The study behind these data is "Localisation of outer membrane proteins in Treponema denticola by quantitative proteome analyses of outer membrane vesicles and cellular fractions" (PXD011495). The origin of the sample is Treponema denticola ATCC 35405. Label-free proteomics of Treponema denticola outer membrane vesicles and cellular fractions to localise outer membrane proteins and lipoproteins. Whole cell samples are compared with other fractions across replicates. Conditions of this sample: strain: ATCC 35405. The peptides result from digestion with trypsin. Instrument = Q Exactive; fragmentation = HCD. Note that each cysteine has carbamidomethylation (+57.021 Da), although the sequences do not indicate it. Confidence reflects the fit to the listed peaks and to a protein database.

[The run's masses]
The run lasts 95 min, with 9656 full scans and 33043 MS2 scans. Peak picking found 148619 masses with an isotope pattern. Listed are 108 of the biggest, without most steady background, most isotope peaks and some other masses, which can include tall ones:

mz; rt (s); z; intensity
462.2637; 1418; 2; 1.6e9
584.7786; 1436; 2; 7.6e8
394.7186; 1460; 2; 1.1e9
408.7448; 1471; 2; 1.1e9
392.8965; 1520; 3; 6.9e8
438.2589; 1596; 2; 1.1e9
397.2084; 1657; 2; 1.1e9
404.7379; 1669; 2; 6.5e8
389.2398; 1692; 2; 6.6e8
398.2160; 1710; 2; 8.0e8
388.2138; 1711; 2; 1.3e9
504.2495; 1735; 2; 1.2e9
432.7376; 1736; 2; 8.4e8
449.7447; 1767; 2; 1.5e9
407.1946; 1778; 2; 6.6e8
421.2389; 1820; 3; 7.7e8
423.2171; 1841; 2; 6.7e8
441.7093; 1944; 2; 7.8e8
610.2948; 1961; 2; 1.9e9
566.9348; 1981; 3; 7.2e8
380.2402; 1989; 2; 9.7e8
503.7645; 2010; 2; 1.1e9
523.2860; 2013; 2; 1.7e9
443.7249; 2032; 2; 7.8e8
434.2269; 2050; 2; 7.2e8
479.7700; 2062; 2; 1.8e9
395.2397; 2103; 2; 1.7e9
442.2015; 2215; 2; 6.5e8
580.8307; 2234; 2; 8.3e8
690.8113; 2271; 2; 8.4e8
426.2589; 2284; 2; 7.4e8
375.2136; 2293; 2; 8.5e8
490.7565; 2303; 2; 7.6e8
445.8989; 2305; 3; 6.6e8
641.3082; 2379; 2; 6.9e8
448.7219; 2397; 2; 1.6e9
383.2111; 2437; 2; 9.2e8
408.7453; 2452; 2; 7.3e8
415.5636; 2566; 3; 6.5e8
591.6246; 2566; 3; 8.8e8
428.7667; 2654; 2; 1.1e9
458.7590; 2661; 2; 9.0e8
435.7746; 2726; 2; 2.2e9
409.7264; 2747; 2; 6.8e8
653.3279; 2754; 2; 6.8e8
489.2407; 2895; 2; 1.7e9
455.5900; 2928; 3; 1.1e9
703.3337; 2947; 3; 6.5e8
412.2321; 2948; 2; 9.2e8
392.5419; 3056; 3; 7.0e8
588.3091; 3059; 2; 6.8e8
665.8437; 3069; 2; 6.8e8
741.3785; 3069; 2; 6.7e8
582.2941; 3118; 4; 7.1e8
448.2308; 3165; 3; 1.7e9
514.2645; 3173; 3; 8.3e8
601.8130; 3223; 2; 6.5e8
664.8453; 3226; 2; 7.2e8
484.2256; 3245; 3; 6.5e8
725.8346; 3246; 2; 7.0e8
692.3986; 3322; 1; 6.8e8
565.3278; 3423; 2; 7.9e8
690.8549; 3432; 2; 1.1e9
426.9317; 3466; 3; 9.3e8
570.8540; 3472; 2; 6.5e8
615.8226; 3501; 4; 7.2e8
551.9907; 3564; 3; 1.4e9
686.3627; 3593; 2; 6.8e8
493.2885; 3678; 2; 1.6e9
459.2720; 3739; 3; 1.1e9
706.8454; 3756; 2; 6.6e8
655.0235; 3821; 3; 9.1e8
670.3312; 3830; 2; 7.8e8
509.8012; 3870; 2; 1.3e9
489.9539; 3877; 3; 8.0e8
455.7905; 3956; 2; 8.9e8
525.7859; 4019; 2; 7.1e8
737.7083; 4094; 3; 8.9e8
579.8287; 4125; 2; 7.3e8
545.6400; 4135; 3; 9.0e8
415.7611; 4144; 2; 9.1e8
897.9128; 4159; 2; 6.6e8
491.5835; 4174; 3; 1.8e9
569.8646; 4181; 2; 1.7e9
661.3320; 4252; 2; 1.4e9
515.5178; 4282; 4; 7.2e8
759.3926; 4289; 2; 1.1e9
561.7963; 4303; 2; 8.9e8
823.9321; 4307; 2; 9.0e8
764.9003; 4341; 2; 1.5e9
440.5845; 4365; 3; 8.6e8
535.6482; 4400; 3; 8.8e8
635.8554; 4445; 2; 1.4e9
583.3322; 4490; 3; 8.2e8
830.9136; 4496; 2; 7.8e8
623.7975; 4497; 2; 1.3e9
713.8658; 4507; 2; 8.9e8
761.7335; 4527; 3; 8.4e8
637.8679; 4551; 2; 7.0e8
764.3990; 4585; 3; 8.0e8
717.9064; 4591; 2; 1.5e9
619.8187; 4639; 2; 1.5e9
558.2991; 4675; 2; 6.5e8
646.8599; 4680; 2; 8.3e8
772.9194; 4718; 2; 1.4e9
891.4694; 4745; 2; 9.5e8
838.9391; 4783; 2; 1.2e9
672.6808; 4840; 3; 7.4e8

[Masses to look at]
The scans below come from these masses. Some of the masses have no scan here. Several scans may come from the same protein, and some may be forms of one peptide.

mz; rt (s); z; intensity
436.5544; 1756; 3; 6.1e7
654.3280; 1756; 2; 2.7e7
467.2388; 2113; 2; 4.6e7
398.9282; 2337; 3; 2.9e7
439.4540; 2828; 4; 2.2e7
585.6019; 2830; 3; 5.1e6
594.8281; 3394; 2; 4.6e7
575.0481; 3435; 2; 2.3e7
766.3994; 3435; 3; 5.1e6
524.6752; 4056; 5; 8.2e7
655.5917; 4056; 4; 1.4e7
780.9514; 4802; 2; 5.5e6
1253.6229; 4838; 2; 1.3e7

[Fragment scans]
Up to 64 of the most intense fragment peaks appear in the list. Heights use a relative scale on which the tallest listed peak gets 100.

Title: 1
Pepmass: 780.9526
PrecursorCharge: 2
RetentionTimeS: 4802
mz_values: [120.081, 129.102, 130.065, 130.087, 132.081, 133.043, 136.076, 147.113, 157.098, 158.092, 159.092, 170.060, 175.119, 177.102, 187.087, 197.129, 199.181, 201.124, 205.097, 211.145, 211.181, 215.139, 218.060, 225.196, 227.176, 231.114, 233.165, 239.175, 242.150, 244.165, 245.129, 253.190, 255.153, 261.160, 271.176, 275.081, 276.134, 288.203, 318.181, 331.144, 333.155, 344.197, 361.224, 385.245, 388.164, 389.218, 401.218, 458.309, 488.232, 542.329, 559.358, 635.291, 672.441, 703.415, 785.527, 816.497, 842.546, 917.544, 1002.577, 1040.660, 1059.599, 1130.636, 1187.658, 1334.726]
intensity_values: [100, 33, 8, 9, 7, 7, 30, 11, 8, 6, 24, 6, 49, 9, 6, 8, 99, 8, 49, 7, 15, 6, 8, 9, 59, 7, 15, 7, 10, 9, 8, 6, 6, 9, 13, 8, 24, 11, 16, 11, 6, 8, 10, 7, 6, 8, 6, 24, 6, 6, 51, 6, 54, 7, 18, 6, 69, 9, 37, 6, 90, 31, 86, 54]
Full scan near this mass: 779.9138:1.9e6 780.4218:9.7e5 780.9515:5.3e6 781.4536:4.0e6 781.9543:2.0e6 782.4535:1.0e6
Annotation: 120.081 [imm(F)] | 199.181 [a2] | 1059.599 [y10] | 1187.658 [y12] | 842.546 [y8] | 227.176 [b2] | 1334.726 [y13] | 672.441 [y6] | 559.358 [y5] | 175.119 [y1] | 205.097 [internal FG] | 1002.577 [y9] | 1130.636 [y11] | 276.134 [internal FGA] | 458.309 [y4] | 785.527 [y7] | 318.181 [internal LFG] | 233.165 [internal LF-CO] | 271.176 [y2-NH3] | 288.203 [y2] | 331.144 [internal CGL] | 177.102 [internal FG-CO] | 261.160 [internal LF] | 275.081 [internal GCG] | 218.060 [internal GC] | 197.129 [internal IT-H2O] | 389.218 [internal LFGA] | 133.043 [imm(C(cam))] | 385.245 [internal GLIT] | 215.139 [internal IT] | 333.155 [internal FGAG] | 388.164 [internal GCGL] | 158.092 [y1-NH3] | 542.329 [y5-NH3]
Peptide call: LLFGAGCGLITGLIR [99%]
Protein: Ion-translocating oxidoreductase complex subunit D (nqrB, Q73PG2)

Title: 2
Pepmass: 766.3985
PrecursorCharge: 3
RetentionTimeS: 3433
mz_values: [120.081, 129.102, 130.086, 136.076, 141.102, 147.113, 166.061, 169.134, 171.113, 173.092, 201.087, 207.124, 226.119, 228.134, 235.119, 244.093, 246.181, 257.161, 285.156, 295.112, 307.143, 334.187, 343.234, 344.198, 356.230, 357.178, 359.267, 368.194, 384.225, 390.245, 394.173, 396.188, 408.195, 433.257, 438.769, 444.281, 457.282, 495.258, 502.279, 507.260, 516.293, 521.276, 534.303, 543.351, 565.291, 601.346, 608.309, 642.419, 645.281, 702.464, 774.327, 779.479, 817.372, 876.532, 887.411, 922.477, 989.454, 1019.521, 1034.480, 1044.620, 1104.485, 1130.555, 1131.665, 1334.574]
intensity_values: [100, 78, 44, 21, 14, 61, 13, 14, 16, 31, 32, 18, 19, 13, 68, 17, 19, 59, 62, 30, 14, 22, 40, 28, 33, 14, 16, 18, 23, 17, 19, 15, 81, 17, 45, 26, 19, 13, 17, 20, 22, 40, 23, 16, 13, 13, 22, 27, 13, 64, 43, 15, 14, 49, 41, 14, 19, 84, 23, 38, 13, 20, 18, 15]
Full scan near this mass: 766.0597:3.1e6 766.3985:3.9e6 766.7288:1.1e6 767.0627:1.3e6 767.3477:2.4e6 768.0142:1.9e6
Annotation: 120.081 [imm(F)] | 129.102 [y1-H2O] | 147.113 [y1] | 876.532 [y8] | 438.769 [y8(2+)] | 130.086 [y1-NH3] | 774.327 [b7] | 887.411 [b8] | 343.234 [y3] | 1044.620 [y10] | 201.087 [b2] | 173.092 [a2] | 642.419 [y6] | 444.281 [y4] | 1034.480 [b9] | 534.303 [internal PHVVT] | 334.187 [internal PHV] | 246.181 [y2] | 502.279 [internal PAPHV] | 433.257 [internal PHVV] | 390.245 [y7(2+)] | 543.351 [y5] | 779.479 [y7] | 357.178 [internal NEI] | 645.281 [b6] | 601.346 [internal PAPHVV]
Peptide call: AESDKNEIFMSPAPHVVTPVK with an M+1 precursor [99%]
Protein: Ion-translocating oxidoreductase complex subunit D (nqrB, Q73PG2)

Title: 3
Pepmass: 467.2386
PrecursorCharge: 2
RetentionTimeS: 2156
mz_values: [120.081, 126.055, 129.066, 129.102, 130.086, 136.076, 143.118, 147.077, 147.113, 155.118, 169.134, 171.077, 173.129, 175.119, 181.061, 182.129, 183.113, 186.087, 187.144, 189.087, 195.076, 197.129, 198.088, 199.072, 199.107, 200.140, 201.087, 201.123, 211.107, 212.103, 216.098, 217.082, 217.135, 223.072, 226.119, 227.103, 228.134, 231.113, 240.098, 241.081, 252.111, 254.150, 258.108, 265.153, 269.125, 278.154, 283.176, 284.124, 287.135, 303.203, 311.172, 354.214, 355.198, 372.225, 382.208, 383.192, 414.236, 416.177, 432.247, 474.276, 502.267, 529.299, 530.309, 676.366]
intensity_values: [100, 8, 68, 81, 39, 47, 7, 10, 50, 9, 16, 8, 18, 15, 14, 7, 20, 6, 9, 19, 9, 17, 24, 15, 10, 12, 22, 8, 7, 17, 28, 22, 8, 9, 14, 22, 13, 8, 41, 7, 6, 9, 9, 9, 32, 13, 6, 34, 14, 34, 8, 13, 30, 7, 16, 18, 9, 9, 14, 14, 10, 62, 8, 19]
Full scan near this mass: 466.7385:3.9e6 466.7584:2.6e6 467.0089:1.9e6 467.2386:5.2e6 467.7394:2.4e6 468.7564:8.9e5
Annotation: 120.081 [imm(F)] | 129.102 [y1-H2O] | 529.299 [y5] | 147.113 [y1] | 240.098 [b2-H2O] | 130.086 [y1-NH3] | 303.203 [y3] | 284.124 [internal PEG] | 676.366 [y6] | 383.192 [internal PEGV] | 432.247 [y4] | 265.153 [y5(2+)] | 258.108 [b2] | 414.236 [y4-H2O] | 241.081 [b2-NH3]
Peptide call: EQFPEGVK [99%]
Protein: Peptidyl-prolyl cis-trans isomerase (TDE_1925, Q73LE0)

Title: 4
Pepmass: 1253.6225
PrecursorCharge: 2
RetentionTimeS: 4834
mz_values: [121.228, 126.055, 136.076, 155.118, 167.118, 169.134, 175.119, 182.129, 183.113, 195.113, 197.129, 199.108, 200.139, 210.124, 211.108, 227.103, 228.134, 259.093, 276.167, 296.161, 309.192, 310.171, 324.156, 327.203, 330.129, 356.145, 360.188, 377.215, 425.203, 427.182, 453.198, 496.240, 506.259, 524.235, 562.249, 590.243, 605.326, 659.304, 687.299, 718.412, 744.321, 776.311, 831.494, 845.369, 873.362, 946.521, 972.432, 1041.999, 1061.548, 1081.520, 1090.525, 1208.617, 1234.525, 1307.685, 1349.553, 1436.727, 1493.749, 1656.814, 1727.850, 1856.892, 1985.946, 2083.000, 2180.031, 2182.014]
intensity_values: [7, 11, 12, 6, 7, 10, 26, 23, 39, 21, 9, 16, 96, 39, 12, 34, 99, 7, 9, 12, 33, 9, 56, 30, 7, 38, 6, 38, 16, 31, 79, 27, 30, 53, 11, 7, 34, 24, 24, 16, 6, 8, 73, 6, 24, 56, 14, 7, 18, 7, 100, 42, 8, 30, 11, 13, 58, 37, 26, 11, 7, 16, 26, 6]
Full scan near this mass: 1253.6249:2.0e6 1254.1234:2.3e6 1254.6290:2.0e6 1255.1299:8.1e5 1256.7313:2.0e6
Annotation: 1090.525 [y19(2+)] | 228.134 [b2] | 200.139 [a2] | 453.198 [internal PPEE] | 831.494 [y7] | 1493.749 [y13] | 946.521 [y8] | 324.156 [internal PPE] | 524.235 [internal PPEEA] | 1208.617 [y10] | 210.124 [b2-H2O] | 356.145 [internal PEE] | 377.215 [y3] | 1656.814 [y14] | 605.326 [y5] | 227.103 [internal PE] | 309.192 [b3-H2O] | 427.182 [internal PEEA] | 1307.685 [y11] | 327.203 [b3] | 506.259 [y4] | 175.119 [y1] | 1727.850 [y15] | 2180.031 [y19] | 687.299 [internal PPEEAY] | 195.113 [internal PP] | 1061.548 [y9] | 2083.000 [y18] | 199.108 [internal PE-CO] | 718.412 [y6] | 1436.727 [y12] | 136.076 [imm(Y)] | 211.108 [b2-NH3] | 1856.892 [y16] | 169.134 [internal VP-CO] | 276.167 [y2] | 197.129 [internal VP] | 1041.999 [y18(2+)] | 259.093 [internal EE] | 1985.946 [y17] | 330.129 [internal EEA] | 590.243 [internal PEEAY] | 1081.520 [y19-H2O(2+)] | 167.118 [internal PP-CO] | 360.188 [y3-NH3]
Peptide call: QVVPPEEAYGEVFDDLIVETTR [99%]
Protein: Peptidyl-prolyl cis-trans isomerase (TDE_1925, Q73LE0)

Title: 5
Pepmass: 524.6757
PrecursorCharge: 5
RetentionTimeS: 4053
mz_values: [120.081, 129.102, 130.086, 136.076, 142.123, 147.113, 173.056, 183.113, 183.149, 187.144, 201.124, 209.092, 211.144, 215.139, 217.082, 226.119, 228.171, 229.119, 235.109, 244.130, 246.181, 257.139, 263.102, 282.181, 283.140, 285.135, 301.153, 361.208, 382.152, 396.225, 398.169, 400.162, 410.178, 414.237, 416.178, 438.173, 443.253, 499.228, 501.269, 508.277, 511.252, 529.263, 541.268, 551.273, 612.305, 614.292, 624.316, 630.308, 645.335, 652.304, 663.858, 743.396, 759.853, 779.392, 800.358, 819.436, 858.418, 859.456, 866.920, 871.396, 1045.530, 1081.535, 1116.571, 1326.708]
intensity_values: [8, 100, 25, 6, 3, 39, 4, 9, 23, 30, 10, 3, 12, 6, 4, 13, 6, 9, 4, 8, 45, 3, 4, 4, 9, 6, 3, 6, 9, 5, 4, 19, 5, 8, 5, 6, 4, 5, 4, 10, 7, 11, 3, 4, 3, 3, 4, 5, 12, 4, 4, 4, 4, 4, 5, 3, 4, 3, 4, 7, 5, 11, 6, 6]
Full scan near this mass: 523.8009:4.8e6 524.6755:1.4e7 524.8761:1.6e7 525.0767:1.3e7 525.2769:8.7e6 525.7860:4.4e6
Annotation: 129.102 [y1-H2O] | 246.181 [y2] | 147.113 [y1] | 130.086 [y1-NH3] | 400.162 [internal HFD] | 645.335 [y5] | 529.263 [b5] | 508.277 [y4] | 201.124 [a2] | 229.119 [b2] | 120.081 [imm(F)] | 414.237 [internal GDKI] | 511.252 [b5-H2O] | 438.173 [internal DANH] | 1116.571 [y10] | 1326.708 [y12] | 361.208 [y3] | 228.171 [y2-H2O] | 1045.530 [y9] | 499.228 [internal HFDV] | 416.178 [internal DGDK] | 282.181 [internal PLA] | 663.858 [y12(2+)] | 743.396 [b7] | 501.269 [a5] | 443.253 [internal ITID] | 301.153 [internal GDK]
Peptide call: IDGDKITIDANHPLAGETLHFDVK [98%]
Protein: Peptidyl-prolyl cis-trans isomerase (TDE_1925, Q73LE0)

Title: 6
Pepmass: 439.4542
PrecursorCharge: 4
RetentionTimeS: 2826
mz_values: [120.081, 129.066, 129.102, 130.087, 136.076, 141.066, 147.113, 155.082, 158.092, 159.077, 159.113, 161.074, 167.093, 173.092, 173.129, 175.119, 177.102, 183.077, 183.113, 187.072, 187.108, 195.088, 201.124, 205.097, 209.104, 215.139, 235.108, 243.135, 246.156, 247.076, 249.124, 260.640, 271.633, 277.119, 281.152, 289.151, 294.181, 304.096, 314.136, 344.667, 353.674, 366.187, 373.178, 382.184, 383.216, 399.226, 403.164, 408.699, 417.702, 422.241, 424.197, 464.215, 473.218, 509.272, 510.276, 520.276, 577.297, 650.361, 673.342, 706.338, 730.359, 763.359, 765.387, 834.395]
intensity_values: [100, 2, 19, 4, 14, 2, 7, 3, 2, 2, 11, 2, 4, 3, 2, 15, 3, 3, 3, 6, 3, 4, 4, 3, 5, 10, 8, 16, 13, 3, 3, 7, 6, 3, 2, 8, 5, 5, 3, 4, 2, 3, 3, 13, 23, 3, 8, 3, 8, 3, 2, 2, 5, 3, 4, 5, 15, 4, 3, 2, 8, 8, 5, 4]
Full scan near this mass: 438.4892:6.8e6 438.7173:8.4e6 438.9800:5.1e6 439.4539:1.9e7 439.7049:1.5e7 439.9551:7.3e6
Annotation: 120.081 [imm(F)] | 383.216 [y3] | 243.135 [b2] | 577.297 [y5] | 175.119 [y1] | 382.184 [y7(2+)] | 246.156 [y2] | 215.139 [a2] | 417.702 [y8(2+)] | 289.151 [y5(2+)] | 403.164 [internal VGMD] | 763.359 [y7] | 260.640 [y4(2+)] | 187.072 [internal GE] | 520.276 [y4] | 304.096 [internal GMD] | 473.218 [y9-H2O(2+)] | 209.104 [internal HA] | 834.395 [y8] | 344.667 [y6-H2O(2+)] | 195.088 [internal GH] | 167.093 [internal GH-CO] | 373.178 [y7-H2O(2+)] | 277.119 [internal FE] | 408.699 [y8-H2O(2+)] | 366.187 [y3-NH3] | 399.226 [b4] | 249.124 [internal FE-CO] | 247.076 [internal MD] | 353.674 [y6(2+)] | 129.066 [internal AG] | 159.077 [internal GE-CO] | 706.338 [y6] | 158.092 [y1-NH3]
Peptide call: LEVGMDFEAGEGHHAR [99%]
Protein: Peptidyl-prolyl cis-trans isomerase (TDE_1925, Q73LE0)

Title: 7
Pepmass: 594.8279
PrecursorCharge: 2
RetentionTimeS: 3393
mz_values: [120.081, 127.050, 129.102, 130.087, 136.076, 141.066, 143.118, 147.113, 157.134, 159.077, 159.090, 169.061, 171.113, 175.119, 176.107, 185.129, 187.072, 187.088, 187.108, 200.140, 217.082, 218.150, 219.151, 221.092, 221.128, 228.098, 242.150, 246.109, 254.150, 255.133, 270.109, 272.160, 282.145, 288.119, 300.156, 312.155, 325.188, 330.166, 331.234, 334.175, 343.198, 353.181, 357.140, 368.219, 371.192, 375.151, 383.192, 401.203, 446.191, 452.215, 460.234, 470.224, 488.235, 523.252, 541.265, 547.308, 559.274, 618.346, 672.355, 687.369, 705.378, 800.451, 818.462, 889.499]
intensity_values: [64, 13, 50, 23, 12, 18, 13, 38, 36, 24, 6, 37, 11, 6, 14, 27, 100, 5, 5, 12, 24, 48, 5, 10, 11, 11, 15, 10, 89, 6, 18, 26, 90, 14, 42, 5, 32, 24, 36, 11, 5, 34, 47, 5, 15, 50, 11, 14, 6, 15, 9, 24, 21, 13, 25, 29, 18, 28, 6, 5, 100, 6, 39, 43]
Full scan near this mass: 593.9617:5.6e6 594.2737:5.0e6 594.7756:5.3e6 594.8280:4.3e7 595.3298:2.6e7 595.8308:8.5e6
Annotation: 705.378 [y7] | 187.072 [b2] | 282.145 [b3-H2O] | 129.102 [y1-H2O] | 375.151 [internal SASE] | 218.150 [y2] | 889.499 [y9] | 300.156 [b3] | 818.462 [y8] | 147.113 [y1] | 169.061 [b2-H2O] | 157.134 [internal IA-CO] | 331.234 [y3] | 353.181 [b4-H2O] | 547.308 [y5] | 618.346 [y6] | 185.129 [internal IA] | 272.160 [a3] | 159.077 [a2] | 217.082 [internal SE] | 330.166 [internal SEI] | 130.087 [y1-NH3] | 270.109 [internal ASE-H2O] | 242.150 [internal GIA] | 371.192 [b4] | 401.203 [internal ASEI] | 288.119 [internal ASE] | 143.118 [internal GI-CO] | 200.140 [y2-H2O] | 171.113 [internal GI] | 228.098 [internal SAS-H2O] | 246.109 [internal SAS] | 800.451 [y8-H2O] | 687.369 [y7-H2O] | 312.155 [internal SEI-H2O] | 219.151 [y2+i] | 343.198 [a4]
Peptide call: EGIALSASEIAK [99%]
Protein: Ion-translocating oxidoreductase complex subunit D (nqrB, Q73PG2)

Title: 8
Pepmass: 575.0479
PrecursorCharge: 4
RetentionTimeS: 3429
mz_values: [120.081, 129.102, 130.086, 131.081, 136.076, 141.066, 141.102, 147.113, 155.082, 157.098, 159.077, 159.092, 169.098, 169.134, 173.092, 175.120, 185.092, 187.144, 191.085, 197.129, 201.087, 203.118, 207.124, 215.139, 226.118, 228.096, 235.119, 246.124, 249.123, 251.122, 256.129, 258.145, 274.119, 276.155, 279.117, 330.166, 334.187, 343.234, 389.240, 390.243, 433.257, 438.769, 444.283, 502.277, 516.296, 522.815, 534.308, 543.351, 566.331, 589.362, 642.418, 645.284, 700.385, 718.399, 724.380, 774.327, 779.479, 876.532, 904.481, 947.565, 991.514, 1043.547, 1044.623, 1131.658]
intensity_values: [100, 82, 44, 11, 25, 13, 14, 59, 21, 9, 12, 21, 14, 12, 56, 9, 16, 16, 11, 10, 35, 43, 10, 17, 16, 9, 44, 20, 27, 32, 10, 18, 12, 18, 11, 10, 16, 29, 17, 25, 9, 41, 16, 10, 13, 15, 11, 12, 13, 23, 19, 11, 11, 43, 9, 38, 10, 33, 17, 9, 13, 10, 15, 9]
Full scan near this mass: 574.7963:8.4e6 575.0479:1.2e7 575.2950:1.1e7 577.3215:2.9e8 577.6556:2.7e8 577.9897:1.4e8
Annotation: 120.081 [imm(F)] | 129.102 [y1-H2O] | 147.113 [y1] | 173.092 [a2] | 130.086 [y1-NH3] | 235.119 [internal PH] | 438.769 [y8(2+)] | 774.327 [b7] | 201.087 [b2] | 876.532 [y8] | 251.122 [internal FM-CO] | 343.234 [y3] | 390.243 [y7(2+)] | 642.418 [y6] | 185.092 [internal SP] | 334.187 [internal PHV] | 444.283 [y4] | 522.815 [y10(2+)] | 1044.623 [y10] | 141.102 [internal PA-CO] | 169.098 [internal PA] | 566.331 [y11(2+)] | 543.351 [y5] | 169.134 [internal PV-CO] | 279.117 [internal FM] | 534.308 [internal PHVVT] | 645.284 [b6] | 502.277 [internal PAPHV] | 207.124 [internal PH-CO] | 256.129 [internal SPA] | 779.479 [y7] | 197.129 [internal PV] | 157.098 [internal SP-CO] | 947.565 [y9] | 433.257 [internal PHVV] | 1131.658 [y11]
Peptide call: AESDKNEIFMSPAPHVVTPVK with an M+1 precursor [99%]
Protein: Ion-translocating oxidoreductase complex subunit D (nqrB, Q73PG2)

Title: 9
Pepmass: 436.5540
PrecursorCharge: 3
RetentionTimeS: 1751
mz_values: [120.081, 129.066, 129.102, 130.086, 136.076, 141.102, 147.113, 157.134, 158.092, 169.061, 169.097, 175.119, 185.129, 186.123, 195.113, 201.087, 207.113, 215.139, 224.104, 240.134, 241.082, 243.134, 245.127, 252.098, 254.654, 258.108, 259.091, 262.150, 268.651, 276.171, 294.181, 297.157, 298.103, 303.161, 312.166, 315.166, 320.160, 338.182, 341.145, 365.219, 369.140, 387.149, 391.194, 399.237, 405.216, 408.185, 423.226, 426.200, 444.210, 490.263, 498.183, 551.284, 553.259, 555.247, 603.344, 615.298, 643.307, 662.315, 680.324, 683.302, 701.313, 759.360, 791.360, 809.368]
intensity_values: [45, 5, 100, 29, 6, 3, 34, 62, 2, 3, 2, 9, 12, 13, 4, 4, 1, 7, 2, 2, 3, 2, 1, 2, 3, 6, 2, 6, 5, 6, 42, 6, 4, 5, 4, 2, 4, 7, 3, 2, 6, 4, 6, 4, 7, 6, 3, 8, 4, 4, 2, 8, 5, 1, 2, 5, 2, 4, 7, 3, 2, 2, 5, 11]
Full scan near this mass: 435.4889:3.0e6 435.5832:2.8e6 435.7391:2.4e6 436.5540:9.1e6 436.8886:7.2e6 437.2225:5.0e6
Annotation: 129.102 [y1-H2O] | 157.134 [a2] | 120.081 [imm(F)] | 294.181 [y2] | 147.113 [y1] | 130.086 [y1-NH3] | 186.123 [internal GK] | 185.129 [b2] | 809.368 [y7] | 551.284 [y5] | 405.216 [y3-H2O] | 680.324 [y6] | 215.139 [internal LE-CO] | 276.171 [y2-H2O] | 258.108 [internal EGA] | 297.157 [internal EGK-H2O] | 553.259 [y10-H2O(2+)] | 791.360 [y7-H2O] | 129.066 [internal GA] | 444.210 [internal EGKE] | 387.149 [internal EEGA] | 662.315 [y6-H2O] | 201.087 [internal AE] | 241.082 [internal EE-H2O] | 423.226 [y3] | 243.134 [internal LE] | 315.166 [internal EGK] | 259.091 [internal EE]
Peptide call: ALEGKEEGAEFK [99%]
Protein: Peptidyl-prolyl cis-trans isomerase (TDE_1925, Q73LE0)

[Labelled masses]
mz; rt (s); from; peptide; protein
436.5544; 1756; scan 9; ALEGKEEGAEFK; Peptidyl-prolyl cis-trans isomerase (Q73LE0)
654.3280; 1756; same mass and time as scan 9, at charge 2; ALEGKEEGAEFK; Peptidyl-prolyl cis-trans isomerase (Q73LE0)
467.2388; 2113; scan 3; EQFPEGVK; Peptidyl-prolyl cis-trans isomerase (Q73LE0)
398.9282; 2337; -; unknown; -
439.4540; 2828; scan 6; LEVGMDFEAGEGHHAR; Peptidyl-prolyl cis-trans isomerase (Q73LE0)
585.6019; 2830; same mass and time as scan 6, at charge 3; LEVGMDFEAGEGHHAR; Peptidyl-prolyl cis-trans isomerase (Q73LE0)
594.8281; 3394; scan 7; EGIALSASEIAK; nqrB
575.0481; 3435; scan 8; AESDKNEIFMSPAPHVVTPVK with an M+1 precursor; nqrB
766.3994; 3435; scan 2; AESDKNEIFMSPAPHVVTPVK with an M+1 precursor; nqrB
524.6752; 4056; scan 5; IDGDKITIDANHPLAGETLHFDVK; Peptidyl-prolyl cis-trans isomerase (Q73LE0)
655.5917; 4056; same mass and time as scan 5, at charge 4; IDGDKITIDANHPLAGETLHFDVK; Peptidyl-prolyl cis-trans isomerase (Q73LE0)
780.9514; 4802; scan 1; LLFGAGCGLITGLIR; nqrB
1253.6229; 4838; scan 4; QVVPPEEAYGEVFDDLIVETTR; Peptidyl-prolyl cis-trans isomerase (Q73LE0)

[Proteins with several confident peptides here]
- Scans 1, 2, 7 and 8: 3 peptides of Ion-translocating oxidoreductase complex subunit D (nqrB, Q73PG2). These scans cover residues 2-22, 170-181 and 279-293 of its 338 residues.
- Scans 3, 4, 5, 6 and 9: 5 peptides of Peptidyl-prolyl cis-trans isomerase (TDE_1925, Q73LE0). These scans cover residues 48-105 and 112-135 of its 181 residues.